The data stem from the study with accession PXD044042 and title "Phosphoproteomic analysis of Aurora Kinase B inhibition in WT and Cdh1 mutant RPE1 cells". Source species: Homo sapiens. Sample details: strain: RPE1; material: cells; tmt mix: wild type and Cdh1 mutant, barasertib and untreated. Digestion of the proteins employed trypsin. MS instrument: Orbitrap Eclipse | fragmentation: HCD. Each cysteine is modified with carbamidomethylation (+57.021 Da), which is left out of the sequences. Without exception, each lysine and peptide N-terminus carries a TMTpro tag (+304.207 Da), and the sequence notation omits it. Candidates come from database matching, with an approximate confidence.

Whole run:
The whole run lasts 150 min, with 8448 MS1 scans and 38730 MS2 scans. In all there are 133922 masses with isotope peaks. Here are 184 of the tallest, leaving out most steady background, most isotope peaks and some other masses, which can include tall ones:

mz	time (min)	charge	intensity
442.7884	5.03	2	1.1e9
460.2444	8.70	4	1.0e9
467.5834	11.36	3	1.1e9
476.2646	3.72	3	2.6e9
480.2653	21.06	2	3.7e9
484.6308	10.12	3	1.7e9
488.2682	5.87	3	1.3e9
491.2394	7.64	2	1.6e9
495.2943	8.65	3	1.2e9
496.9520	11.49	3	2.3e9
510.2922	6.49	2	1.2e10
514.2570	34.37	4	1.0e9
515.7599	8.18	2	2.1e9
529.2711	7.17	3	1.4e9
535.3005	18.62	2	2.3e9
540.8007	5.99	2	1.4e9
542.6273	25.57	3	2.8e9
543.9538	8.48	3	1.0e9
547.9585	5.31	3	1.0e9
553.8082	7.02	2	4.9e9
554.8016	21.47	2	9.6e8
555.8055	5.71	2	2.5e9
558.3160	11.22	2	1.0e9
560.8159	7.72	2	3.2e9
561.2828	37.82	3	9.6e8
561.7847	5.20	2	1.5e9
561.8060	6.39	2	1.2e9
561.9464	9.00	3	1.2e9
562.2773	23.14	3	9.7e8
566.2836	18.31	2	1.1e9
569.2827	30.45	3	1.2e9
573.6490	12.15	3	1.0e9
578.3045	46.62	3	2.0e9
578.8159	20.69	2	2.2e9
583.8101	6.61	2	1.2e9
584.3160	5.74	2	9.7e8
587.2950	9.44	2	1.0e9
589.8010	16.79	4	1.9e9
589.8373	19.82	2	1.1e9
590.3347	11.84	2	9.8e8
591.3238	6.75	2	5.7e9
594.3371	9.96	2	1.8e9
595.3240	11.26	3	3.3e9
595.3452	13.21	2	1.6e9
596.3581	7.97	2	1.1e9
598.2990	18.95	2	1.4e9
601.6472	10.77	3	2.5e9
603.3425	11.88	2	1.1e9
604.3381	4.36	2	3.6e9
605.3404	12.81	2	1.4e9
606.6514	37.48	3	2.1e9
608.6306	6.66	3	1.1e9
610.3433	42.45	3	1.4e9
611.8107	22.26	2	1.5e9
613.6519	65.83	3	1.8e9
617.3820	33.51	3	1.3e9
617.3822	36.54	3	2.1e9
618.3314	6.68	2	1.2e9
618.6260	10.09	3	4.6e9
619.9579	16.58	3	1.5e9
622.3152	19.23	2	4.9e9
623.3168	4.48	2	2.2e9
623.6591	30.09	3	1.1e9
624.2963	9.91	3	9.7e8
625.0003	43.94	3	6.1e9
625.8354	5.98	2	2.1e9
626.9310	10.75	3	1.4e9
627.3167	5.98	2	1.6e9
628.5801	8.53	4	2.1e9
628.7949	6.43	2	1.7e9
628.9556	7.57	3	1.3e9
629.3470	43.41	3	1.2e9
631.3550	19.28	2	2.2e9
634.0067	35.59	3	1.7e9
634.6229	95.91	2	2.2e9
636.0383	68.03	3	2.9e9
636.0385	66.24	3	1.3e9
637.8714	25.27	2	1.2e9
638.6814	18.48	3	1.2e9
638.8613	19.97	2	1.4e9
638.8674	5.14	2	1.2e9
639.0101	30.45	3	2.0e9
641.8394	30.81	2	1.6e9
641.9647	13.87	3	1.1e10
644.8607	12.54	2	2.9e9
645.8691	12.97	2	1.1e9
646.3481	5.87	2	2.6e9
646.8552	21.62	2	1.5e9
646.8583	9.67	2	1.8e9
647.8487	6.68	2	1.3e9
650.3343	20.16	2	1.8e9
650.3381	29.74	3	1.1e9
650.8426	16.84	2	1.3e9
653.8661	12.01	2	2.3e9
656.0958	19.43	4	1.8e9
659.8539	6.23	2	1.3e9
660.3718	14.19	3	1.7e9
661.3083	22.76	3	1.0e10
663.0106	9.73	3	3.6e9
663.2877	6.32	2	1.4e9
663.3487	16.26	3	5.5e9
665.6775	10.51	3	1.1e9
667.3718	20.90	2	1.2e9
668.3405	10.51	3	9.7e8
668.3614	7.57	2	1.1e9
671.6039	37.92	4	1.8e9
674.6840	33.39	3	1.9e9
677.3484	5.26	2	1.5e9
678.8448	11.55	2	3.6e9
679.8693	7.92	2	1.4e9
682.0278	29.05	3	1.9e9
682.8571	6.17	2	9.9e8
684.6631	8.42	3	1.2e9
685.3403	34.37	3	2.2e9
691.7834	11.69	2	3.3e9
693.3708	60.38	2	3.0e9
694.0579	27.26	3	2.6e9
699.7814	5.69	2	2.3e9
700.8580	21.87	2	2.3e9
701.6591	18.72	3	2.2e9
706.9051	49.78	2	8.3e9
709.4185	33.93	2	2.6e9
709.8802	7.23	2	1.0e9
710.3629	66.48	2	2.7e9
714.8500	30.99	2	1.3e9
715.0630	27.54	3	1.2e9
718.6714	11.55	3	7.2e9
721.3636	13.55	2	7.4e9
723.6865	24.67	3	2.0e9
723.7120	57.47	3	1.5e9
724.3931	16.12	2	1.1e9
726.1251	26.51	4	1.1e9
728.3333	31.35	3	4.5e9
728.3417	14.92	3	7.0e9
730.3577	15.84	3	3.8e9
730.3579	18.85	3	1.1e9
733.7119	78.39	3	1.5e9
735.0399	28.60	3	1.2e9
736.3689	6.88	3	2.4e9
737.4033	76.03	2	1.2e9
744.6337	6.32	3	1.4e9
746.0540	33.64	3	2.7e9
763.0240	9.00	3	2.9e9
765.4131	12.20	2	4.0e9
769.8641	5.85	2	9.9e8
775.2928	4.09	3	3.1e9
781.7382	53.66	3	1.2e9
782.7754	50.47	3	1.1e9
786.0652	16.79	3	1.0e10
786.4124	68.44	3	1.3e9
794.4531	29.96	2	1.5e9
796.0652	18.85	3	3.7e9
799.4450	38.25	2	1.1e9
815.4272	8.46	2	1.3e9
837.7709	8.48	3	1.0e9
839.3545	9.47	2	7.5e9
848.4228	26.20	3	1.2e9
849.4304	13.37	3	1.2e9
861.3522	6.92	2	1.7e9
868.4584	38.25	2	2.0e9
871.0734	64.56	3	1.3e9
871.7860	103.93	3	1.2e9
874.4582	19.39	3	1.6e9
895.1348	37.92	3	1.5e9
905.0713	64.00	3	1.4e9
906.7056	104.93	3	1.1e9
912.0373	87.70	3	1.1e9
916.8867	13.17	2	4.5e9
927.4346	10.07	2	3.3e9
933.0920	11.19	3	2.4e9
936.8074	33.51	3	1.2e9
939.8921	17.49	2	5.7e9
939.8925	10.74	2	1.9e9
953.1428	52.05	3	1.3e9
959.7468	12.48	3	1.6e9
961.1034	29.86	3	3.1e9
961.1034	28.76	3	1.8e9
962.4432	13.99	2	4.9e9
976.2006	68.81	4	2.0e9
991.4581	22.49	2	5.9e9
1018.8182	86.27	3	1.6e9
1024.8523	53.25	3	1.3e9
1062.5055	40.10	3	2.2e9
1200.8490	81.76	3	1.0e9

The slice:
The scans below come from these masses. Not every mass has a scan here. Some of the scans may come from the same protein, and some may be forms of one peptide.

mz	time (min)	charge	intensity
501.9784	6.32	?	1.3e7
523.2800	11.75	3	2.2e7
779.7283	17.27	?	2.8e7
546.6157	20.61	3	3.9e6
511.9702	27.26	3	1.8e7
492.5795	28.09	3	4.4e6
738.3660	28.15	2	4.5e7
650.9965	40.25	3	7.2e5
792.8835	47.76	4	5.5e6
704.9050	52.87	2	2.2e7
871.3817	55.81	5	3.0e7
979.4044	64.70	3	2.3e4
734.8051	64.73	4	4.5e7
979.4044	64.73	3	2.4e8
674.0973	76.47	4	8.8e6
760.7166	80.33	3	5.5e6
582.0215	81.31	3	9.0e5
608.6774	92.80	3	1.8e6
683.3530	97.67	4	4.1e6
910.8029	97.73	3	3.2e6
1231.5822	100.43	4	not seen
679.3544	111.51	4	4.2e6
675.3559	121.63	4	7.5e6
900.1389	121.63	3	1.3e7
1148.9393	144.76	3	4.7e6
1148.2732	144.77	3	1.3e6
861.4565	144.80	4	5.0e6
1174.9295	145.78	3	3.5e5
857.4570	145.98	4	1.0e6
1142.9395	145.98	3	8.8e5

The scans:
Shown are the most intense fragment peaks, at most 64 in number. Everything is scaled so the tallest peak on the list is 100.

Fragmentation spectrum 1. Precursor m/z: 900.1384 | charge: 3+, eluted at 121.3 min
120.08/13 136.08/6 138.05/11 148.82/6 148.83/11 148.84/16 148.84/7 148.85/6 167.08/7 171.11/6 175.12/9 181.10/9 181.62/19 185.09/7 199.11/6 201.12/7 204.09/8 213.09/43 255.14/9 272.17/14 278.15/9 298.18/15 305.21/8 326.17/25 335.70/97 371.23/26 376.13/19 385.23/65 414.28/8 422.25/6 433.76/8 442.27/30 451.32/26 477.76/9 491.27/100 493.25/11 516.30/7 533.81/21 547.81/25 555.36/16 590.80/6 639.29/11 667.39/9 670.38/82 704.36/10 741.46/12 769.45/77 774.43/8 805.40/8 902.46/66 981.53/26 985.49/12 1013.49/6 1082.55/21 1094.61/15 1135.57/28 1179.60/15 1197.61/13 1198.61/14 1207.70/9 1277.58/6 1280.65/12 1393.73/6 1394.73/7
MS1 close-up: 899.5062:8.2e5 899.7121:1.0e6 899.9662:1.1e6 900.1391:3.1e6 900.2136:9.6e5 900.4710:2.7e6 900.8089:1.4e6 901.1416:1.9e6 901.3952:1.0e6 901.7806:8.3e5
Assignment: HLDVPDIIITPPT[+79.9663]PTGMMLPR (0.98)
What each peak is:
  175.12 y1
  272.17 y2
  516.30 y4
  704.36 y6
  805.40 y7
  902.46 y8
  1277.58 y11
  639.29 y11²⁺
  442.27 b1
  555.36 b2
  670.38 b3
  335.70 b3²⁺
  769.45 b4
  385.23 b4²⁺
  433.76 b5²⁺
  981.53 b6
  491.27 b6²⁺
  1094.61 b7
  547.81 b7²⁺
  1207.70 b8
  255.14 y2-NH3
  985.49 y9-H3PO4
  493.25 y9-H3PO4²⁺
  1082.55 y10-H3PO4
  1179.60 y11-H3PO4
  1280.65 y12-H3PO4
  1393.73 y13-H3PO4
  414.28 a1
  741.46 a4
  171.11 int. TP-CO
  181.10 int. TP-H2O
  185.09 int. PD-CO
  199.11 int. TP
  213.09 int. PD
  326.17 int. PDI
  376.13 int. PPT[+79.9663]
  305.21 intact tag
  1394.73 y13-H3PO4 isotope

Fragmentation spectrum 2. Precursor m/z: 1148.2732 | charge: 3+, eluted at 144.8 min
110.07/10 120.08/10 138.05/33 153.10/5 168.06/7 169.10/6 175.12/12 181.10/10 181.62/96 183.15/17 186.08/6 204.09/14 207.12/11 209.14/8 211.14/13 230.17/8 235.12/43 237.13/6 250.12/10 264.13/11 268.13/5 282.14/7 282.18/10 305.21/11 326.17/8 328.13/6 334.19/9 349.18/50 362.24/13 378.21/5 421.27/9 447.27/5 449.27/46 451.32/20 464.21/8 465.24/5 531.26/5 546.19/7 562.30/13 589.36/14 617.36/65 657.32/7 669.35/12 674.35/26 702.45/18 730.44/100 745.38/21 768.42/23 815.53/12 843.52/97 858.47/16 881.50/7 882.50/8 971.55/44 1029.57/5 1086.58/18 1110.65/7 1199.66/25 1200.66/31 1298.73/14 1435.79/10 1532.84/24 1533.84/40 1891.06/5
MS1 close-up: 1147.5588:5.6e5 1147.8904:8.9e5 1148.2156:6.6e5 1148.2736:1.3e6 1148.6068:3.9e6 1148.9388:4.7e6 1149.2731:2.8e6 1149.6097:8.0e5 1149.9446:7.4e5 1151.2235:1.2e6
Assignment: GSPALLPST[+79.9663]PTM[+15.9949]PLFPHVLDLLAPLDSSR (0.55) / GSPALLPS[+79.9663]TPTM[+15.9949]PLFPHVLDLLAPLDSSR (0.40)
The peaks do not settle the modification site.
What each peak is, assuming the first:
  175.12 y1
  349.18 y3
  464.21 y4
  674.35 y6
  745.38 y7
  858.47 y8
  971.55 y9
  1086.58 y10
  1199.66 y11
  1298.73 y12
  1435.79 y13
  1532.84 y14
  362.24 b1
  449.27 b2
  617.36 b4
  730.44 b5
  843.52 b6
  657.32 y6-NH3
  1110.65 b9-H3PO4
  421.27 a2
  589.36 a4
  702.45 a5
  815.53 a6
  169.10 int. PA
  183.15 int. LP-CO
  207.12 int. PH-CO
  209.14 int. HV-CO
  211.14 int. LP
  235.12 int. PH
  237.13 int. HV
  282.18 int. PAL
  326.17 int. PLD
  334.19 int. PHV
  447.27 int. PHVL
  465.24 int. HVLD
  562.30 int. PHVLD
  110.07 Imm-H
  120.08 Imm-F
  305.21 intact tag
  1200.66 y11 isotope
  1533.84 y14 isotope

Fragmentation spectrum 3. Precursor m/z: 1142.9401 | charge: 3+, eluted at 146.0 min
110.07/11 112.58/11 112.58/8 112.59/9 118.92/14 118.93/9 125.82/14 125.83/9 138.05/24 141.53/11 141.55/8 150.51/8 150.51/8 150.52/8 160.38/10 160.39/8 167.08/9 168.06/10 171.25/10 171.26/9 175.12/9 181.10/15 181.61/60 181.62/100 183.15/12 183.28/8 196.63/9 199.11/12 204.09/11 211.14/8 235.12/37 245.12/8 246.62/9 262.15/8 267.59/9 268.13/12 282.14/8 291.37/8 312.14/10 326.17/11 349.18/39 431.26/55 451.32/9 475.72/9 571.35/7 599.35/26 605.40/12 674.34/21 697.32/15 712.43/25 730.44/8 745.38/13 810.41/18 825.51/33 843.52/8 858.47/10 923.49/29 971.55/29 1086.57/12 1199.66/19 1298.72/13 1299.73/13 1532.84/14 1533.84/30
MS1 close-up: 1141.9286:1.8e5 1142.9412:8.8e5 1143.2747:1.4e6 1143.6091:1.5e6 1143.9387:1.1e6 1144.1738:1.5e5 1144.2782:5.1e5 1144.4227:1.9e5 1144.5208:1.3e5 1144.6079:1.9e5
Assignment: GS[+79.9663]PALLPSTPTMPLFPHVLDLLAPLDSSR (0.99)
What each peak is:
  175.12 y1
  262.15 y2
  349.18 y3
  674.34 y6
  745.38 y7
  858.47 y8
  971.55 y9
  1086.57 y10
  1199.66 y11
  1298.72 y12
  1532.84 y14
  697.32 b4
  810.41 b5
  923.49 b6
  245.12 y2-NH3
  431.26 b2-H3PO4
  599.35 b4-H3PO4
  712.43 b5-H3PO4
  825.51 b6-H3PO4
  326.17 int. PLD
  110.07 Imm-H
  1299.73 y12 isotope

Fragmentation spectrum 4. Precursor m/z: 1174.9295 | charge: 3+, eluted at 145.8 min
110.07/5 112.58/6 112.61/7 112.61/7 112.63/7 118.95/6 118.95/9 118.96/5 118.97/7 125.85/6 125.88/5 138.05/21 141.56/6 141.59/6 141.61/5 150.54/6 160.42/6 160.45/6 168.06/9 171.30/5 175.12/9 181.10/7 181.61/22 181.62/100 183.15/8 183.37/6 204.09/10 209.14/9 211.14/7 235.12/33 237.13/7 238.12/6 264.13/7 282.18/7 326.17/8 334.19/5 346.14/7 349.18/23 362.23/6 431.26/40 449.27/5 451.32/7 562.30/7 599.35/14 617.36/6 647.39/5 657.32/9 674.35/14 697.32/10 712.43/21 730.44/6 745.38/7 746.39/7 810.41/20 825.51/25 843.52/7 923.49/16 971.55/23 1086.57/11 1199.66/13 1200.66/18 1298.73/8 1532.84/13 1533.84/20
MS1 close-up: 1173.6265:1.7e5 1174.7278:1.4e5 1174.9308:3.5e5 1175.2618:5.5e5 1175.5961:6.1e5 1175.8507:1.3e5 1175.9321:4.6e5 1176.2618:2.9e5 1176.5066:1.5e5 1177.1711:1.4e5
Compared with scan 3, the neutral mass is about 95.97 Da heavier. Recurring here: scan 3's y3, y6, y7, y9, y10, y11, y12 and y14.
Assignment: GS[+79.9663]PALLPST[+79.9663]PTM[+15.9949]PLFPHVLDLLAPLDSSR (0.55) / GS[+79.9663]PALLPS[+79.9663]TPTM[+15.9949]PLFPHVLDLLAPLDSSR (0.25) / GS[+79.9663]PALLPSTPT[+79.9663]M[+15.9949]PLFPHVLDLLAPLDSSR (0.15)
The peaks do not settle the modification site.
What each peak is, assuming the first:
  175.12 y1
  349.18 y3
  674.35 y6
  745.38 y7
  971.55 y9
  1086.57 y10
  1199.66 y11
  1298.73 y12
  1532.84 y14
  362.23 b1
  697.32 b4
  810.41 b5
  923.49 b6
  657.32 y6-NH3
  431.26 b2-H3PO4
  599.35 b4-H3PO4
  712.43 b5-H3PO4
  825.51 b6-H3PO4
  282.18 int. PAL
  326.17 int. PLD
  334.19 int. PHV
  346.14 int. PTM[+15.9949]
  562.30 int. PHVLD
  110.07 Imm-H
  1200.66 y11 isotope
  1533.84 y14 isotope

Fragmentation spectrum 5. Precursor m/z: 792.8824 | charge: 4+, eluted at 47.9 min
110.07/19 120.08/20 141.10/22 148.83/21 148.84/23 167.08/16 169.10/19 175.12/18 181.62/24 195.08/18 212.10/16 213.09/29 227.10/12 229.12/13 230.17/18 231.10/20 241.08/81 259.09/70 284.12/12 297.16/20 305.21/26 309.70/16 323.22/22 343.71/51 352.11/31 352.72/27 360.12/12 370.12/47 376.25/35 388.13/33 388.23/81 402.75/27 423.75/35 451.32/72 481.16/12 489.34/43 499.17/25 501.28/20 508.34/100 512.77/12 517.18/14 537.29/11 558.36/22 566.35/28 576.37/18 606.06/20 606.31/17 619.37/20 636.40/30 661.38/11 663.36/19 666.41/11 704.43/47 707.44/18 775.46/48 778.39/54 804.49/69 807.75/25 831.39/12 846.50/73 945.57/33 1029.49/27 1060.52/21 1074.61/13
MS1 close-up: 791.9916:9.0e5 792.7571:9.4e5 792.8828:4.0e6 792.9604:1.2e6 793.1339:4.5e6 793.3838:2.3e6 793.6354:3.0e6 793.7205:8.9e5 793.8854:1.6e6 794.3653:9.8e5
Assignment: ALSQAAVEEEEEEEEEEEPAQGK (0.99)
What each peak is:
  451.32 y1
  508.34 y2
  636.40 y3
  707.44 y4
  804.49 y5
  402.75 y5²⁺
  376.25 b1
  489.34 b2
  576.37 b3
  704.43 b4
  775.46 b5
  846.50 b6
  945.57 b7
  1074.61 b8
  619.37 y3-NH3
  558.36 b3-H2O
  297.16 int. PAQ
  370.12 int. EEE-H2O
  388.13 int. EEE
  517.18 int. EEEE
  305.21 intact tag

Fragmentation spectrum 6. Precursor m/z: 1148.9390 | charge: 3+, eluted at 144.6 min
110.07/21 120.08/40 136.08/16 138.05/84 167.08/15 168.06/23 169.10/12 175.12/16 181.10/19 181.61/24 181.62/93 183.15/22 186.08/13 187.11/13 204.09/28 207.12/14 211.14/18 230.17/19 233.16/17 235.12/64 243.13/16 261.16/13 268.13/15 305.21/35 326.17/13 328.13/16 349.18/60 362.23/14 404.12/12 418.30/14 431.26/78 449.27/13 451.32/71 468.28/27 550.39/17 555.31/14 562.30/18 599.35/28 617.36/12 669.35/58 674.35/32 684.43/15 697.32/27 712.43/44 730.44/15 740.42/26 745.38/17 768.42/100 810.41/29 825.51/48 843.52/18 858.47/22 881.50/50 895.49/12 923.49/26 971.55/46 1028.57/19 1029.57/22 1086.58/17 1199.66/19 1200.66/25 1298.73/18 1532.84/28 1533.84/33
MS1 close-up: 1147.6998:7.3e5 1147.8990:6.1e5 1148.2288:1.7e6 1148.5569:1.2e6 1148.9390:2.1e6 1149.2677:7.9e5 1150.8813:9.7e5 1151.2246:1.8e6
Assignment: GS[+79.9663]PALLPSTPTM[+15.9949]PLFPHVLDLLAPLDSSR selected as M+2 (0.99)
What each peak is:
  175.12 y1
  349.18 y3
  674.35 y6
  745.38 y7
  858.47 y8
  971.55 y9
  1086.58 y10
  1199.66 y11
  1298.73 y12
  1532.84 y14
  362.23 b1
  697.32 b4
  810.41 b5
  923.49 b6
  431.26 b2-H3PO4
  599.35 b4-H3PO4
  712.43 b5-H3PO4
  825.51 b6-H3PO4
  326.17 int. PLD
  562.30 int. PHVLD
  110.07 Imm-H
  120.08 Imm-F
  305.21 intact tag
  1200.66 y11 isotope
  1533.84 y14 isotope

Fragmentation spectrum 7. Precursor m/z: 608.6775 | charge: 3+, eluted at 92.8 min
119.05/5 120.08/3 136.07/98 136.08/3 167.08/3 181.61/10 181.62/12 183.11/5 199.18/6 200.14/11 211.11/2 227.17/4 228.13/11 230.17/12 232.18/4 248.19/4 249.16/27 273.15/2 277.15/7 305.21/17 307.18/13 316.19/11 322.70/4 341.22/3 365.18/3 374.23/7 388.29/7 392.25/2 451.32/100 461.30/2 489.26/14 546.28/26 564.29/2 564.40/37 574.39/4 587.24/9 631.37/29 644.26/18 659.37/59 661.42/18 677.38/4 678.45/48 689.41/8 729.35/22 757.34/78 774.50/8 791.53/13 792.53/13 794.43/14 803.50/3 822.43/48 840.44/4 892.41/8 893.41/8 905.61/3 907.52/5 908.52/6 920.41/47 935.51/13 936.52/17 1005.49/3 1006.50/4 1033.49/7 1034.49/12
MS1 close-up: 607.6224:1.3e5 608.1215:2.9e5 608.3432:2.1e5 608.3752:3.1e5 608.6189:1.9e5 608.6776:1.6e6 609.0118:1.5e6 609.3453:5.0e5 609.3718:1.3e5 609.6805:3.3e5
Assignment: S[+79.9663]DGIYIINLK (0.99)
What each peak is:
  451.32 y1
  564.40 y2
  678.45 y3
  791.53 y4
  587.24 b2
  644.26 b3
  757.34 b4
  920.41 b5
  1033.49 b6
  661.42 y3-NH3
  774.50 y4-NH3
  489.26 b2-H3PO4
  546.28 b3-H3PO4
  659.37 b4-H3PO4
  822.43 b5-H3PO4
  935.51 b6-H3PO4
  729.35 a4
  892.41 a5
  1005.49 a6
  199.18 int. II-CO
  200.14 int. IN-CO
  227.17 int. II
  228.13 int. IN
  249.16 int. IY-CO
  277.15 int. IY
  341.22 int. IIN
  136.07 Imm-Y
  305.21 intact tag
  792.53 y4 isotope
  893.41 a5 isotope

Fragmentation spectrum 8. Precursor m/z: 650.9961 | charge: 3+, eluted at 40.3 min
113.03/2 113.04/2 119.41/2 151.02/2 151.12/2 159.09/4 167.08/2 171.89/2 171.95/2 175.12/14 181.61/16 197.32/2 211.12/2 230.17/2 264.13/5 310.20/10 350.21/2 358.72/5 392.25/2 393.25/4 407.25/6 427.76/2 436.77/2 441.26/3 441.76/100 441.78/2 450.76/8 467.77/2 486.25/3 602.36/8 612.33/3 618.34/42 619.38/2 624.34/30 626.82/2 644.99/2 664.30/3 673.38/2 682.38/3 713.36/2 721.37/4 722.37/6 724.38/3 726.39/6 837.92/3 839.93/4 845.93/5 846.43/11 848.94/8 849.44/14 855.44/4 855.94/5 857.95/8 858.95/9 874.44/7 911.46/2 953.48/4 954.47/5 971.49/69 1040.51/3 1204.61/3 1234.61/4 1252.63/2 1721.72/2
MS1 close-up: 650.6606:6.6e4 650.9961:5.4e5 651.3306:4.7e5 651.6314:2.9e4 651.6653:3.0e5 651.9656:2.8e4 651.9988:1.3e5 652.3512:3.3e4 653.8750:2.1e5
Assignment: SARPPS[+79.9663]PPLSSWER (0.99)
What each peak is:
  175.12 y1
  664.30 y5
  874.44 y7
  971.49 y8
  486.25 y8²⁺
  392.25 b1
  619.38 b3
  310.20 b3²⁺
  358.72 b4²⁺
  407.25 b5²⁺
  953.48 y8-H2O
  954.47 y8-NH3
  1040.51 y9-H3PO4
  1234.61 y11-H3PO4
  602.36 b3-NH3
  350.21 b4-NH3²⁺
  441.76 b6-H3PO4²⁺
  682.38 b11-H3PO4²⁺
  722.37 b11-H2O²⁺
  618.34 prec-H3PO4³⁺
  644.99 prec-H2O³⁺
  159.09 Imm-W

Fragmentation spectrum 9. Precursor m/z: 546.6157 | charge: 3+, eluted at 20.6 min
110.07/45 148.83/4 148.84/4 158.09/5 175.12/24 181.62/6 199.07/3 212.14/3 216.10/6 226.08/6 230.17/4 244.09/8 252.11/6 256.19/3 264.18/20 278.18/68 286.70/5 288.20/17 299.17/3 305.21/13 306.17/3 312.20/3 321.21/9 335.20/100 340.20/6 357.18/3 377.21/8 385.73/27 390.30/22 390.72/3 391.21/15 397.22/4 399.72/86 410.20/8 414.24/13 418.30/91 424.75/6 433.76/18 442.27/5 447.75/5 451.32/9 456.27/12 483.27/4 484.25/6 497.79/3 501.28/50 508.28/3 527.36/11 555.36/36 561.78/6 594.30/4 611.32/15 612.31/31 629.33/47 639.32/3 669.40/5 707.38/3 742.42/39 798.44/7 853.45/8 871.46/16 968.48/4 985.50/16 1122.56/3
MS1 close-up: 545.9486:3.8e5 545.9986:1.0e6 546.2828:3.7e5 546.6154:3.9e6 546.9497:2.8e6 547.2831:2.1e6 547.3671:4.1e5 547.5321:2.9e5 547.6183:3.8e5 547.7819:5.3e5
Assignment: LHNELQSGS[+79.9663]LR (0.90) / LHNELQS[+79.9663]GSLR (0.05)
The peaks do not settle the modification site.
What each peak is, assuming the first:
  175.12 y1
  288.20 y2
  418.30 b1
  555.36 b2
  278.18 b2²⁺
  669.40 b3
  335.20 b3²⁺
  798.44 b4
  399.72 b4²⁺
  456.27 b5²⁺
  158.09 y1-NH3
  414.24 y4-H3PO4
  501.28 y5-H3PO4
  629.33 y6-H3PO4
  742.42 y7-H3PO4
  871.46 y8-H3PO4
  985.50 y9-H3PO4
  1122.56 y10-H3PO4
  561.78 y10-H3PO4²⁺
  390.72 b4-H2O²⁺
  391.21 b4-NH3²⁺
  447.75 b5-NH3²⁺
  390.30 a1
  527.36 a2
  216.10 int. QS
  226.08 int. NE-H2O
  244.09 int. NE
  252.11 int. HN
  357.18 int. NEL
  110.07 Imm-H
  305.21 intact tag

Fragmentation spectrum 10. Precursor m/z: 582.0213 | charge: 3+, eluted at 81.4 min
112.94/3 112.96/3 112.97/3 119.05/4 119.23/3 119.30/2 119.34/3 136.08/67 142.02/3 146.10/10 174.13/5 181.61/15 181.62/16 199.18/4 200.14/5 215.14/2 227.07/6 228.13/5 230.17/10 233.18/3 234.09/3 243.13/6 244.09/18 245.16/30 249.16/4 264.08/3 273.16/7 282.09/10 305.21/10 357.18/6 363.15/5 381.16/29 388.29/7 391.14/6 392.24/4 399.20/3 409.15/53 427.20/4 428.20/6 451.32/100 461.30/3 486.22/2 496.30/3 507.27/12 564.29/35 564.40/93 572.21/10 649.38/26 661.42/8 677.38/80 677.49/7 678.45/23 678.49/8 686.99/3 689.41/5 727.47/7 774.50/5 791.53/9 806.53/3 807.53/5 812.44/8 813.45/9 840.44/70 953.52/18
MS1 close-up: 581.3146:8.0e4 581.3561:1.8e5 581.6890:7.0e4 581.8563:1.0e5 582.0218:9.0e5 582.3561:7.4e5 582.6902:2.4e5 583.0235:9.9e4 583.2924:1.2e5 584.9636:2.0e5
Against scan 7, this peptide measures about 79.97 Da lighter. Shared peaks include that scan's y1, y2, y3 and y4. Shifted by that mass: that scan's b2 to 507.27, b3 to 564.29, b4 to 677.38, b5 to 840.44, b6 to 953.52.
Assignment: SDGIYIINLK (0.99)
What each peak is:
  451.32 y1
  564.40 y2
  678.45 y3
  791.53 y4
  392.24 b1
  507.27 b2
  564.29 b3
  677.38 b4
  840.44 b5
  953.52 b6
  661.42 y3-NH3
  774.50 y4-NH3
  649.38 a4
  812.44 a5
  200.14 int. IN-CO
  228.13 int. IN
  136.08 Imm-Y
  305.21 intact tag
  813.45 a5 isotope

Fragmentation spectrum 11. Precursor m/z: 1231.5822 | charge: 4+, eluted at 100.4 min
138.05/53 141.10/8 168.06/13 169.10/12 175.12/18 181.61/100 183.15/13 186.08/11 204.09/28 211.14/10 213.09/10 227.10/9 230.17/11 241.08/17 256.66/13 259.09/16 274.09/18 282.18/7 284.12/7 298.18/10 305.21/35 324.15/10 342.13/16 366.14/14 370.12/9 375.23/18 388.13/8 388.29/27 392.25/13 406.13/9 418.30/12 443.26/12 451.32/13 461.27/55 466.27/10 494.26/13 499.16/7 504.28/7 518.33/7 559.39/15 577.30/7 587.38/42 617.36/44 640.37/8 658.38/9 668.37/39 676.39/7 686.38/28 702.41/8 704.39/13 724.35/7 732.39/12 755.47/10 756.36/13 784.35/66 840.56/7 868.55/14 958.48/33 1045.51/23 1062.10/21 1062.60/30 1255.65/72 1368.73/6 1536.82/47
Assignment: SS[+79.9663]PQPPEGLTEM[+15.9949]EEEEEEEQDPGKPALPLSPEDLESLR (0.90)
What each peak is:
  175.12 y1
  375.23 y3
  504.28 y4
  617.36 y5
  732.39 y6
  958.48 y8
  1045.51 y9
  1255.65 y11
  1368.73 y12
  1536.82 y14
  1062.10 y17²⁺
  392.25 b1
  784.35 b4
  461.27 b2-H3PO4
  686.38 b4-H3PO4
  756.36 a4
  282.18 int. PAL
  284.12 int. PEG
  298.18 int. PLS
  324.15 int. PPE
  342.13 int. PED
  370.12 int. EEE-H2O
  388.13 int. EEE
  406.13 int. EM[+15.9949]E
  494.26 int. PPEGL
  587.38 int. PGK
  702.41 int. DPGK
  755.47 int. PGKPA
  868.55 int. PGKPAL
  305.21 intact tag
  1062.60 y17²⁺ isotope

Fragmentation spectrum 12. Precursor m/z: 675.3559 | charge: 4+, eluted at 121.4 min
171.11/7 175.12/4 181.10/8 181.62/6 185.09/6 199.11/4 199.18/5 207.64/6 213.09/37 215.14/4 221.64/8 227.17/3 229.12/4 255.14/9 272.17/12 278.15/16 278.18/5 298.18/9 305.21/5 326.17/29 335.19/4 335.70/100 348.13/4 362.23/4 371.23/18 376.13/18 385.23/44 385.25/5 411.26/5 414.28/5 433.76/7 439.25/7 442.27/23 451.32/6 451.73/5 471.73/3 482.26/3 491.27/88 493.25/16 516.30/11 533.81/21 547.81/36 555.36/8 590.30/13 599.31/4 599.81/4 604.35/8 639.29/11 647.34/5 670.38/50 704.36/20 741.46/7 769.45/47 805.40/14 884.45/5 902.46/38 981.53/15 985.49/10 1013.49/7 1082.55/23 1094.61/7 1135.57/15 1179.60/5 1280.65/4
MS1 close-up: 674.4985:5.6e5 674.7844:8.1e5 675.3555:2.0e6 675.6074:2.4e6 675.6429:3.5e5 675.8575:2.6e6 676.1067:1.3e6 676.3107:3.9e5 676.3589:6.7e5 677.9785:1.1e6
The same neutral mass as scan 1, at another charge and at about the same time. Recurring here: that scan's b7²⁺, y1, y2, y4, y6, y7, y8 and y11²⁺.
Assignment: HLDVPDIIITPPT[+79.9663]PTGMMLPR (0.99)
What each peak is:
  175.12 y1
  272.17 y2
  385.25 y3
  516.30 y4
  647.34 y5
  704.36 y6
  805.40 y7
  902.46 y8
  451.73 y8²⁺
  639.29 y11²⁺
  442.27 b1
  221.64 b1²⁺
  555.36 b2
  278.18 b2²⁺
  670.38 b3
  335.70 b3²⁺
  769.45 b4
  385.23 b4²⁺
  433.76 b5²⁺
  981.53 b6
  491.27 b6²⁺
  1094.61 b7
  547.81 b7²⁺
  604.35 b8²⁺
  255.14 y2-NH3
  884.45 y8-H2O
  985.49 y9-H3PO4
  493.25 y9-H3PO4²⁺
  1082.55 y10-H3PO4
  1179.60 y11-H3PO4
  590.30 y11-H3PO4²⁺
  1280.65 y12-H3PO4
  482.26 b6-H2O²⁺
  414.28 a1
  741.46 a4
  171.11 int. TP-CO
  181.10 int. TP-H2O
  185.09 int. PD-CO
  199.11 int. TP
  199.18 int. II-CO
  213.09 int. PD
  215.14 int. IT
  227.17 int. II
  229.12 int. LD
  326.17 int. PDI
  376.13 int. PPT[+79.9663]
  439.25 int. PDII
  305.21 intact tag

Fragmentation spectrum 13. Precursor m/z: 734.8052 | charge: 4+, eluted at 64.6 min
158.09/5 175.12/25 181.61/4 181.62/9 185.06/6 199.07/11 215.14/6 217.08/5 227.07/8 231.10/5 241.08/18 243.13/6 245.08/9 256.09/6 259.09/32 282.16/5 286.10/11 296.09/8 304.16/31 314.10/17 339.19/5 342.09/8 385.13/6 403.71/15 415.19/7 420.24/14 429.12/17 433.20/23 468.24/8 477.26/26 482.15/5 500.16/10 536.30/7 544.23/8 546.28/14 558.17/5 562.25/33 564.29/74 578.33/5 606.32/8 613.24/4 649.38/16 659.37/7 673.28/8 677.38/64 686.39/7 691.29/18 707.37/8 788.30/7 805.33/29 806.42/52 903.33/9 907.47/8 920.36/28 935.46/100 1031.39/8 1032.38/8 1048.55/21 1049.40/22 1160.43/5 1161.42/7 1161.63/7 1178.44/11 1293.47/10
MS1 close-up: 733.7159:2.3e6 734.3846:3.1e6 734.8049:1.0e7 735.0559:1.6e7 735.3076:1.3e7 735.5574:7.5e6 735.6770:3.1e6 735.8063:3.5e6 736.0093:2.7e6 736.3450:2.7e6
Assignment: GDSIEEILADS[+79.9663]EDEEDNEEEER (0.99)
What each peak is:
  175.12 y1
  304.16 y2
  433.20 y3
  562.25 y4
  691.29 y5
  805.33 y6
  920.36 y7
  1049.40 y8
  1178.44 y9
  1293.47 y10
  477.26 b2
  564.29 b3
  677.38 b4
  806.42 b5
  935.46 b6
  1048.55 b7
  1161.63 b8
  158.09 y1-NH3
  415.19 y3-H2O
  544.23 y4-H2O
  673.28 y5-H2O
  788.30 y6-NH3
  903.33 y7-NH3
  1031.39 y8-H2O
  1032.38 y8-NH3
  1160.43 y9-H2O
  1161.42 y9-NH3
  546.28 b3-H2O
  659.37 b4-H2O
  536.30 a3
  649.38 a4
  907.47 a6
  215.14 int. IE-CO
  217.08 int. ED-CO
  227.07 int. ED-H2O
  231.10 int. EE-CO
  241.08 int. EE-H2O
  243.13 int. IE
  245.08 int. ED
  259.09 int. EE

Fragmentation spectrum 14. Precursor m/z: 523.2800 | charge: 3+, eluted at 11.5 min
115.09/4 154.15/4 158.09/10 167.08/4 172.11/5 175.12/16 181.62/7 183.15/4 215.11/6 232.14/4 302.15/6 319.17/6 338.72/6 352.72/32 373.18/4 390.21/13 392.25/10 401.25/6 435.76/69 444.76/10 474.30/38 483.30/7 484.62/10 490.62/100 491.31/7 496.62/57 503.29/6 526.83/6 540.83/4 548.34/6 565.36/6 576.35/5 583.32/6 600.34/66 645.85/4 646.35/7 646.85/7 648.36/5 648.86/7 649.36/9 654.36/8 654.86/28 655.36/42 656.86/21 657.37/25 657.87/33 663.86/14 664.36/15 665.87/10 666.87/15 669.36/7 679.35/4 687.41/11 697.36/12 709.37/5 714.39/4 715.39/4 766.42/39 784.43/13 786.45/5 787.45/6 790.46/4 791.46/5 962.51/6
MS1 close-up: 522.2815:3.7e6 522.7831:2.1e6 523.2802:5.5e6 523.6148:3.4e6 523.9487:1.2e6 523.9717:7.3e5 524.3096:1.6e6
Assignment: SVGRPS[+79.9663]PLASGR (0.99)
What each peak is:
  175.12 y1
  232.14 y2
  319.17 y3
  390.21 y4
  503.29 y5
  600.34 y6
  392.25 b1
  491.31 b2
  548.34 b3
  352.72 b4²⁺
  401.25 b5²⁺
  697.36 b11²⁺
  158.09 y1-NH3
  215.11 y2-NH3
  302.15 y3-NH3
  373.18 y4-NH3
  583.32 y6-NH3
  669.36 y7-H3PO4
  766.42 y8-H3PO4
  687.41 b4-NH3
  435.76 b6-H3PO4²⁺
  540.83 b8-H3PO4²⁺
  576.35 b9-H3PO4²⁺
  490.62 prec-H3PO4³⁺

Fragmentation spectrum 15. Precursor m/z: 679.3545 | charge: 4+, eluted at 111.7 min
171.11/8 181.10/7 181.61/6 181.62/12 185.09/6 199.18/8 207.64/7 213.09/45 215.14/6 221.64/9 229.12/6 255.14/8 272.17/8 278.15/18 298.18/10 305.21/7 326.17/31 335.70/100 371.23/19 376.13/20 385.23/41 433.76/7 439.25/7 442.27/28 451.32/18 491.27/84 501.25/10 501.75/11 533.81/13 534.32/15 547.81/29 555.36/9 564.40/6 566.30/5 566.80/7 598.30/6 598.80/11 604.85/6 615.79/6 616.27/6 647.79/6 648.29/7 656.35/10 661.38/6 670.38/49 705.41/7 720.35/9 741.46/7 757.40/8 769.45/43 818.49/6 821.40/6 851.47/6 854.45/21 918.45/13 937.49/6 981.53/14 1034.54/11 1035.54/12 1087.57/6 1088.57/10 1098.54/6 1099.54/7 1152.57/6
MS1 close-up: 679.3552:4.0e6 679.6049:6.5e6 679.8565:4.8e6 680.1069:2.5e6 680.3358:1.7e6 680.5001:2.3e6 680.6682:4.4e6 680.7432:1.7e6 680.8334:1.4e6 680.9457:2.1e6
Compared with scan 12, this peptide measures about 15.99 Da heavier. Shared peaks include that scan's b3²⁺, b4, b4²⁺, b5²⁺, b6, b6²⁺, b7²⁺ and y2. Moved by the same mass: scan 12's y6 to 720.35, y7 to 821.40, y8 to 918.45.
Assignment: HLDVPDIIITPPT[+79.9663]PTGMM[+15.9949]LPR (0.50) / HLDVPDIIITPPT[+79.9663]PTGM[+15.9949]MLPR (0.40)
The peaks do not settle the modification site.
What each peak is, assuming the first:
  272.17 y2
  720.35 y6
  821.40 y7
  918.45 y8
  442.27 b1
  221.64 b1²⁺
  555.36 b2
  670.38 b3
  335.70 b3²⁺
  769.45 b4
  385.23 b4²⁺
  433.76 b5²⁺
  981.53 b6
  491.27 b6²⁺
  547.81 b7²⁺
  255.14 y2-NH3
  656.35 y6-CH4SO
  757.40 y7-CH4SO
  854.45 y8-CH4SO
  501.25 y9-H3PO4²⁺
  1098.54 y10-H3PO4
  598.30 y11-H3PO4²⁺
  741.46 a4
  185.09 int. PD-CO
  213.09 int. PD
  215.14 int. IT
  229.12 int. LD
  326.17 int. PDI
  376.13 int. PPT[+79.9663]
  439.25 int. PDII
  305.21 intact tag
  501.75 y9-H3PO4²⁺ isotope
  1099.54 y10-H3PO4 isotope

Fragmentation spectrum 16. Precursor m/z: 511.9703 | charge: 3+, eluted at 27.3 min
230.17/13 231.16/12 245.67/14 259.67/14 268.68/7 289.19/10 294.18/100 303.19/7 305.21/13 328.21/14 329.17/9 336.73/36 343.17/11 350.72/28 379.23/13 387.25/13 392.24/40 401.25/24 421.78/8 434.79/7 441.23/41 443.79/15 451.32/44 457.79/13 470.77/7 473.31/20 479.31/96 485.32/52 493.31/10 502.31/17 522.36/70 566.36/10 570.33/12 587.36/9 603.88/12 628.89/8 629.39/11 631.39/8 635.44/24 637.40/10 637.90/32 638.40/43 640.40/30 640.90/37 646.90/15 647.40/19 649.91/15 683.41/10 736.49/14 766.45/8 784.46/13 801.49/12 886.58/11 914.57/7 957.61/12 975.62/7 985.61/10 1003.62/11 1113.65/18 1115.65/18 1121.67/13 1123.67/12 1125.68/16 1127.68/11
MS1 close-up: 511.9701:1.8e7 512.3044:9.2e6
Assignment: RGS[+79.9663]LTIAK (0.99)
What each peak is:
  451.32 y1
  522.36 y2
  635.44 y3
  736.49 y4
  231.16 b1²⁺
  259.67 b2²⁺
  343.17 b3²⁺
  975.62 y7-H3PO4
  587.36 b3-H3PO4
  294.18 b3-H3PO4²⁺
  350.72 b4-H3PO4²⁺
  801.49 b5-H3PO4
  401.25 b5-H3PO4²⁺
  441.23 b5-H2O²⁺
  914.57 b6-H3PO4
  457.79 b6-H3PO4²⁺
  985.61 b7-H3PO4
  493.31 b7-H3PO4²⁺
  479.31 prec-H3PO4³⁺
  305.21 intact tag

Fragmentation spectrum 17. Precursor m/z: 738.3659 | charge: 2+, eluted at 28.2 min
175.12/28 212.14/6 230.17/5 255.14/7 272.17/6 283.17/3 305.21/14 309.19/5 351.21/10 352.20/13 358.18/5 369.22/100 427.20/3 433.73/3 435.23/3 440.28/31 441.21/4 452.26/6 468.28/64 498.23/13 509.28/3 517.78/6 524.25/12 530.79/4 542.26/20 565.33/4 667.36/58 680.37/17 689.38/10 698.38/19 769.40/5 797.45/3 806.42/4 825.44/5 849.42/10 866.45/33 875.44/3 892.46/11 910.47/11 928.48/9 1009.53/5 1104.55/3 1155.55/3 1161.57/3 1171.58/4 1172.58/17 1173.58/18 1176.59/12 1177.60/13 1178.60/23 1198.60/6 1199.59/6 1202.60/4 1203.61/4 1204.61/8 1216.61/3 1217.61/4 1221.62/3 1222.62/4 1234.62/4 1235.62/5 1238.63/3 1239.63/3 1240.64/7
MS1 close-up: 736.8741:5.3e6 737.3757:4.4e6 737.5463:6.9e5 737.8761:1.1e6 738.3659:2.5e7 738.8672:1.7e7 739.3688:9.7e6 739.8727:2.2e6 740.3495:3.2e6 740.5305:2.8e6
Assignment: YPPYTT[+79.9663]PPR (0.98)
What each peak is:
  175.12 y1
  272.17 y2
  369.22 y3
  468.28 b1
  565.33 b2
  825.44 b4
  255.14 y2-NH3
  351.21 y3-H2O
  352.20 y3-NH3
  452.26 y4-H3PO4
  910.47 y8-H3PO4
  1009.53 b6-H3PO4
  440.28 a1
  797.45 a4
  689.38 prec-H3PO4²⁺
  358.18 int. PPY
  305.21 intact tag

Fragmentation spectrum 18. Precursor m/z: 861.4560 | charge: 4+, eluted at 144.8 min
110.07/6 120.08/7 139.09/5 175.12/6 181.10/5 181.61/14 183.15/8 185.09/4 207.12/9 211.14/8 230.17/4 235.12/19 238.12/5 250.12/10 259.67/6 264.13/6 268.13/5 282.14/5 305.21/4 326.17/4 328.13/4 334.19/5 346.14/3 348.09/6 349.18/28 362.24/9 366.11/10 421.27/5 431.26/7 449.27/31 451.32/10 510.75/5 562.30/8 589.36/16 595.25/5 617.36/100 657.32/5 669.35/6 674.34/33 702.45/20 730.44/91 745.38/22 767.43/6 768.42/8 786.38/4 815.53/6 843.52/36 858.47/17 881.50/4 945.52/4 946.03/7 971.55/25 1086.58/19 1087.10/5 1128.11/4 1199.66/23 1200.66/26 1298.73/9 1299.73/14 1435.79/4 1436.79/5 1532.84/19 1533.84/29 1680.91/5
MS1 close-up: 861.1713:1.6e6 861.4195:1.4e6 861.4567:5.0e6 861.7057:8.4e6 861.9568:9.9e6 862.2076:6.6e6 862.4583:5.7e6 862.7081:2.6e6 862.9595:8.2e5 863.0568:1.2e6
Against scan 3, this peptide measures about 16.00 Da heavier. The peaks in common include scan 3's y6, y7, y8, y9, y10, y11, y12 and y14.
Assignment: GSPALLPST[+79.9663]PTM[+15.9949]PLFPHVLDLLAPLDSSR (0.65) / GSPALLPS[+79.9663]TPTM[+15.9949]PLFPHVLDLLAPLDSSR (0.25) / GSPALLPSTPT[+79.9663]M[+15.9949]PLFPHVLDLLAPLDSSR (0.10)
The peaks do not settle the modification site.
What each peak is, assuming the first:
  175.12 y1
  349.18 y3
  674.34 y6
  745.38 y7
  858.47 y8
  971.55 y9
  1086.58 y10
  1199.66 y11
  1298.73 y12
  1435.79 y13
  1532.84 y14
  945.52 y17²⁺
  362.24 b1
  449.27 b2
  617.36 b4
  730.44 b5
  843.52 b6
  657.32 y6-NH3
  431.26 b2-H2O
  421.27 a2
  589.36 a4
  702.45 a5
  815.53 a6
  183.15 int. LP-CO
  185.09 int. SP
  207.12 int. PH-CO
  211.14 int. LP
  235.12 int. PH
  326.17 int. PLD
  328.13 int. PTM[+15.9949]-H2O
  334.19 int. PHV
  346.14 int. PTM[+15.9949]
  348.09 int. PST[+79.9663]-H2O
  366.11 int. PST[+79.9663]
  562.30 int. PHVLD
  110.07 Imm-H
  120.08 Imm-F
  305.21 intact tag
  946.03 y17²⁺ isotope
  1200.66 y11 isotope
  1299.73 y12 isotope
  1436.79 y13 isotope
  1533.84 y14 isotope

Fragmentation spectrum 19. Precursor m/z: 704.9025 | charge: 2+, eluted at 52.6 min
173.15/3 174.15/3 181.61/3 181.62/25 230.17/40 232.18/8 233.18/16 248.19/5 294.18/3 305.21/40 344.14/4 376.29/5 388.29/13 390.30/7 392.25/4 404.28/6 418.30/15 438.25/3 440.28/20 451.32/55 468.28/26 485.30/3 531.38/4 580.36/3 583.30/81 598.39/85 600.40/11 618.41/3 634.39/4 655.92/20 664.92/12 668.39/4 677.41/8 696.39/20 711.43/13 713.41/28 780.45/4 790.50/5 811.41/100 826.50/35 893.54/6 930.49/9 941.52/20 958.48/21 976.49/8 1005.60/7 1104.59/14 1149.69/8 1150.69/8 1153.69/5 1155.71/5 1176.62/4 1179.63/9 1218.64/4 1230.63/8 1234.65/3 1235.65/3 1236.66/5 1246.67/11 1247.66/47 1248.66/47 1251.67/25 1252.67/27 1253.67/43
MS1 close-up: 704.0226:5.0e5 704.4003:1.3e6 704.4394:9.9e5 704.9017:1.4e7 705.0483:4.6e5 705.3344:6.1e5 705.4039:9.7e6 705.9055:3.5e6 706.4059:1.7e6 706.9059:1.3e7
Assignment: not identified

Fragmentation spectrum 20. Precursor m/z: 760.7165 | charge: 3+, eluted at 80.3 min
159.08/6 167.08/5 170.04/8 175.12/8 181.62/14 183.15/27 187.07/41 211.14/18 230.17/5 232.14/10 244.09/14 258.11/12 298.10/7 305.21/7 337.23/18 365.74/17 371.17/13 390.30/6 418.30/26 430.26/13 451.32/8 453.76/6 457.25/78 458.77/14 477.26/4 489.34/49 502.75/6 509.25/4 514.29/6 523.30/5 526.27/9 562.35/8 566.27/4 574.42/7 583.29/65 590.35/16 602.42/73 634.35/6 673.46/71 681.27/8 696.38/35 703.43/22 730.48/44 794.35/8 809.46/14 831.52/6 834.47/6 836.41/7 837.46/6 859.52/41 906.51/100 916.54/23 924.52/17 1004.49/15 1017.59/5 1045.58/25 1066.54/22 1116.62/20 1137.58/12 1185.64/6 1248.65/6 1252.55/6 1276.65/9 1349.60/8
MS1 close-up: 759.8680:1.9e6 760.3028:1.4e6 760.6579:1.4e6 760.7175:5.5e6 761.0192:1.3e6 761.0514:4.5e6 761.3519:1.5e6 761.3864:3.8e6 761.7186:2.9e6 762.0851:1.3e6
Assignment: LALAGEGEACPLLGS[+79.9663]PGAGR (0.99)
What each peak is:
  175.12 y1
  232.14 y2
  457.25 y5
  681.27 y7
  794.35 y8
  1004.49 y10
  502.75 y10²⁺
  418.30 b1
  489.34 b2
  602.42 b3
  673.46 b4
  730.48 b5
  859.52 b6
  916.54 b7
  1045.58 b8
  1116.62 b9
  1276.65 b10
  526.27 y6-H3PO4
  583.29 y7-H3PO4
  696.38 y8-H3PO4
  809.46 y9-H3PO4
  906.51 y10-H3PO4
  453.76 y10-H3PO4²⁺
  1066.54 y11-H3PO4
  1137.58 y12-H3PO4
  390.30 a1
  574.42 a3
  831.52 a6
  1017.59 a8
  1248.65 a10
  159.08 int. GE-CO
  183.15 int. PL-CO
  187.07 int. GE
  211.14 int. PL
  244.09 int. GEG
  258.11 int. AGE
  371.17 int. CPL
  305.21 intact tag

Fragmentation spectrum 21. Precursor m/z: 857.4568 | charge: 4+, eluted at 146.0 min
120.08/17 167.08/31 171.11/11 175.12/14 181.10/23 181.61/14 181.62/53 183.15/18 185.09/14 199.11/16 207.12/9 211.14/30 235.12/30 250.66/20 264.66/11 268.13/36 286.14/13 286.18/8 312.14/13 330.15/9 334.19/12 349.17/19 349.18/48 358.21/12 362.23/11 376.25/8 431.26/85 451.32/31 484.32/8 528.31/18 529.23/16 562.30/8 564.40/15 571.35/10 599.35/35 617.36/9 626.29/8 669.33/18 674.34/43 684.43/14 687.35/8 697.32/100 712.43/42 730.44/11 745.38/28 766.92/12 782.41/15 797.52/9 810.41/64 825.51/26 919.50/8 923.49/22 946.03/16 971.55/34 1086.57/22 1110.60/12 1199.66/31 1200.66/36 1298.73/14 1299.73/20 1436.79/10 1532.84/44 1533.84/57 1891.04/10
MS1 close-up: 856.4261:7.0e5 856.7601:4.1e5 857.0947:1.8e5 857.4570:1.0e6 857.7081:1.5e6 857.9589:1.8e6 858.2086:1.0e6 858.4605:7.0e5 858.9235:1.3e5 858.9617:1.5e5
Same neutral mass as scan 3, in a different charge state and at about the same time. Shared peaks include that scan's y3, y6, y7, y9, y10, y11, y12 and y14.
Assignment: GS[+79.9663]PALLPSTPTMPLFPHVLDLLAPLDSSR (0.99)
What each peak is:
  175.12 y1
  349.18 y3
  674.34 y6
  745.38 y7
  971.55 y9
  1086.57 y10
  1199.66 y11
  1298.73 y12
  1532.84 y14
  766.92 y14²⁺
  362.23 b1
  529.23 b2
  626.29 b3
  697.32 b4
  810.41 b5
  923.49 b6
  431.26 b2-H3PO4
  528.31 b3-H3PO4
  599.35 b4-H3PO4
  712.43 b5-H3PO4
  825.51 b6-H3PO4
  669.33 a4
  782.41 a5
  167.08 int. PS-H2O
  171.11 int. TP-CO
  181.10 int. TP-H2O
  183.15 int. LP-CO
  185.09 int. PS
  199.11 int. TP
  207.12 int. PH-CO
  211.14 int. LP
  235.12 int. PH
  268.13 int. PST-H2O
  286.14 int. PST
  312.14 int. PTM-H2O
  330.15 int. PTM
  334.19 int. PHV
  358.21 int. PLF
  562.30 int. PHVLD
  687.35 int. PTMPLF
  120.08 Imm-F
  1200.66 y11 isotope
  1299.73 y12 isotope
  1533.84 y14 isotope

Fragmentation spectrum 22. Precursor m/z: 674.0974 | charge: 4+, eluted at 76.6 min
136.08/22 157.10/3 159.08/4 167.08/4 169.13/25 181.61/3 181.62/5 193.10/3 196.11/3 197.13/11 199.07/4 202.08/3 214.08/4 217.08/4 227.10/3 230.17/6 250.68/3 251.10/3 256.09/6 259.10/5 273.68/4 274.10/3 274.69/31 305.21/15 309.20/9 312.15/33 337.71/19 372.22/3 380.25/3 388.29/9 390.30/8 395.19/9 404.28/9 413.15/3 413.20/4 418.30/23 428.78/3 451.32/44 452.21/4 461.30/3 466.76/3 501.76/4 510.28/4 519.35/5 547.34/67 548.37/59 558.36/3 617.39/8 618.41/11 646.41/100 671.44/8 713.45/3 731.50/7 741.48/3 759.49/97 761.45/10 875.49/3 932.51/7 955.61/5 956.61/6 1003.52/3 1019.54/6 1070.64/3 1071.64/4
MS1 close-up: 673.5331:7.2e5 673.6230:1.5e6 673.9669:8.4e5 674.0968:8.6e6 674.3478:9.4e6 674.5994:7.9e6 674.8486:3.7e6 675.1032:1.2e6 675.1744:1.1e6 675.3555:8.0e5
Assignment: IEVLPVDTGAGGYSGNSGS[+79.9663]PK (0.99)
What each peak is:
  451.32 y1
  548.37 y2
  274.69 y2²⁺
  418.30 b1
  547.34 b2
  646.41 b3
  759.49 b4
  955.61 b6
  1070.64 b7
  617.39 y3-H3PO4
  309.20 y3-H3PO4²⁺
  337.71 y4-H3PO4²⁺
  761.45 y5-H3PO4
  875.49 y6-H3PO4
  932.51 y7-H3PO4
  466.76 y7-H3PO4²⁺
  1019.54 y8-H3PO4
  510.28 y8-H3PO4²⁺
  741.48 b4-H2O
  390.30 a1
  519.35 a2
  618.41 a3
  731.50 a4
  159.08 int. TG
  169.13 int. PV-CO
  197.13 int. PV
  199.07 int. DT-H2O
  202.08 int. NS
  217.08 int. DT
  251.10 int. YS
  256.09 int. DTG-H2O
  259.10 int. SGN
  274.10 int. DTG
  312.15 int. PVD
  413.20 int. PVDT
  136.08 Imm-Y
  305.21 intact tag
  956.61 b6 isotope

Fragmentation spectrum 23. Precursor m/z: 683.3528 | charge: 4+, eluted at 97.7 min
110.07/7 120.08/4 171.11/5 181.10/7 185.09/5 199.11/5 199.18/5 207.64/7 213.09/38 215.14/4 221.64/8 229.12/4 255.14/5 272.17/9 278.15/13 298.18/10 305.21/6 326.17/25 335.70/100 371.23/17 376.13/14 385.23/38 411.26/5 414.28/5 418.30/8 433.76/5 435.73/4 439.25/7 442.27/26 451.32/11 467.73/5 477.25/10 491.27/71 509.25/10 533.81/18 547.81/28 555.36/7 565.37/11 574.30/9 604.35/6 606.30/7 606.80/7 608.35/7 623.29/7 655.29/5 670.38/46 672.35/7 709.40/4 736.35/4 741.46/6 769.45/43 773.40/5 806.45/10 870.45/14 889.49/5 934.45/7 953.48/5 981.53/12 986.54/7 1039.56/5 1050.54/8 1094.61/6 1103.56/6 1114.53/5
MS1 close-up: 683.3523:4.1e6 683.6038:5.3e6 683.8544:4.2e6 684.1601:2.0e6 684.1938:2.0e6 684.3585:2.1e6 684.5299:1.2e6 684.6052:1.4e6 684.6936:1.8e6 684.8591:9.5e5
Against scan 12, the neutral mass is about 31.99 Da heavier. The peaks in common include that scan's b4²⁺, b5²⁺, b6, b6²⁺, b7, b7²⁺, b8²⁺ and y2. Moved by the same mass, divided by the ion's charge: scan 12's y6 to 736.35, y8 to 934.45, y8²⁺ to 467.73, y11²⁺ to 655.29.
Assignment: HLDVPDIIITPPT[+79.9663]PTGM[+15.9949]M[+15.9949]LPR (0.95)
What each peak is:
  272.17 y2
  736.35 y6
  934.45 y8
  467.73 y8²⁺
  655.29 y11²⁺
  442.27 b1
  221.64 b1²⁺
  555.36 b2
  670.38 b3
  335.70 b3²⁺
  769.45 b4
  385.23 b4²⁺
  433.76 b5²⁺
  981.53 b6
  491.27 b6²⁺
  1094.61 b7
  547.81 b7²⁺
  604.35 b8²⁺
  255.14 y2-NH3
  672.35 y6-CH4SO
  773.40 y7-CH4SO
  870.45 y8-CH4SO
  435.73 y8-CH4SO²⁺
  509.25 y9-H3PO4²⁺
  1114.53 y10-H3PO4
  606.30 y11-H3PO4²⁺
  623.29 y11-CH4SO²⁺
  414.28 a1
  741.46 a4
  171.11 int. TP-CO
  181.10 int. TP-H2O
  185.09 int. PD-CO
  199.11 int. TP
  213.09 int. PD
  215.14 int. IT
  229.12 int. LD
  326.17 int. PDI
  376.13 int. PPT[+79.9663]
  439.25 int. PDII
  110.07 Imm-H
  305.21 intact tag
  606.80 y11-H3PO4²⁺ isotope

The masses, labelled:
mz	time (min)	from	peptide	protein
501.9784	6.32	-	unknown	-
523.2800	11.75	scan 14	SVGRPS[+79.9663]PLASGR	USP6NL
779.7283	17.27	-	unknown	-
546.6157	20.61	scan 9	LHNELQSGS[+79.9663]LR (site uncertain)	RRP12
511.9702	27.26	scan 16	RGS[+79.9663]LTIAK	ZC3H7B
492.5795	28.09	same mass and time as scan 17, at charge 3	YPPYTT[+79.9663]PPR	KIF1C
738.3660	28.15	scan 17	YPPYTT[+79.9663]PPR	KIF1C
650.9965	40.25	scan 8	SARPPS[+79.9663]PPLSSWER	KIF1C
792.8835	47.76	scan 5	ALSQAAVEEEEEEEEEEEPAQGK	RRP12
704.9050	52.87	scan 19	unknown	-
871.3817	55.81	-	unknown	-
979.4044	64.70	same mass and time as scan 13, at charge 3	GDSIEEILADS[+79.9663]EDEEDNEEEER	RRP12
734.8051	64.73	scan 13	GDSIEEILADS[+79.9663]EDEEDNEEEER	RRP12
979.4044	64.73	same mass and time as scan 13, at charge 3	GDSIEEILADS[+79.9663]EDEEDNEEEER	RRP12
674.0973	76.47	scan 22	IEVLPVDTGAGGYSGNSGS[+79.9663]PK	USP6NL
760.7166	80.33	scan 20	LALAGEGEACPLLGS[+79.9663]PGAGR	IL17RA
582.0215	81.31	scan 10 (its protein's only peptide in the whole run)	SDGIYIINLK	RPSA (or a close relative) (rests on one peptide)
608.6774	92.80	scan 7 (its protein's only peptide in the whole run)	S[+79.9663]DGIYIINLK	RPSA (or a close relative) (rests on one peptide)
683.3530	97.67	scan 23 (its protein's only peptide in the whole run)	HLDVPDIIITPPT[+79.9663]PTGM[+15.9949]M[+15.9949]LPR	C16orf74 (rests on one peptide)
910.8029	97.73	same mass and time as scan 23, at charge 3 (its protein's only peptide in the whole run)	HLDVPDIIITPPT[+79.9663]PTGM[+15.9949]M[+15.9949]LPR	C16orf74 (rests on one peptide)
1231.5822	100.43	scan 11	SS[+79.9663]PQPPEGLTEM[+15.9949]EEEEEEEQDPGKPALPLSPEDLESLR	IL17RA
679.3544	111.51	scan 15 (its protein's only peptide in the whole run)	HLDVPDIIITPPT[+79.9663]PTGMM[+15.9949]LPR (site uncertain)	C16orf74 (rests on one peptide)
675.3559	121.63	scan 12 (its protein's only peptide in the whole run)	HLDVPDIIITPPT[+79.9663]PTGMMLPR	C16orf74 (rests on one peptide)
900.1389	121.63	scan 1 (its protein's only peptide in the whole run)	HLDVPDIIITPPT[+79.9663]PTGMMLPR	C16orf74 (rests on one peptide)
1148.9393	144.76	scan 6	GS[+79.9663]PALLPSTPTM[+15.9949]PLFPHVLDLLAPLDSSR selected as M+2	ZC3H7B
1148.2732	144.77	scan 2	GSPALLPST[+79.9663]PTM[+15.9949]PLFPHVLDLLAPLDSSR (site uncertain)	ZC3H7B
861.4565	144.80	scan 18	GSPALLPST[+79.9663]PTM[+15.9949]PLFPHVLDLLAPLDSSR (site uncertain)	ZC3H7B
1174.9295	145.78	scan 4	GS[+79.9663]PALLPST[+79.9663]PTM[+15.9949]PLFPHVLDLLAPLDSSR (site uncertain)	ZC3H7B
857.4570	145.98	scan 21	GS[+79.9663]PALLPSTPTMPLFPHVLDLLAPLDSSR	ZC3H7B
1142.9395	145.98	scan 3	GS[+79.9663]PALLPSTPTMPLFPHVLDLLAPLDSSR	ZC3H7B

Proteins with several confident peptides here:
- Scans 2, 3, 4, 6, 16, 18 and 21: 2 peptides of Zinc finger CCCH domain-containing protein 7B (ZC3H7B, Q9UGR2). These scans cover residues 216-244 and 534-541 of its 977 residues.
- Scans 5, 9 and 13: 3 peptides of RRP12-like protein (RRP12, Q5JTH9). These scans cover residues 58-68 and 1047-1091 of its 1297 residues.
- Scans 8 and 17: 2 peptides of Kinesin-like protein KIF1C (KIF1C, O43896). These scans cover residues 910-923 and 1078-1086 of its 1103 residues.
- Scans 11 and 20: 2 peptides of Interleukin-17 receptor A (IL17RA, Q96F46). These scans cover residues 694-713 and 800-837 of its 866 residues.
- Scans 14 and 22: 2 peptides of USP6 N-terminal-like protein (USP6NL, Q92738). These scans cover residues 391-402 and 698-718 of its 828 residues.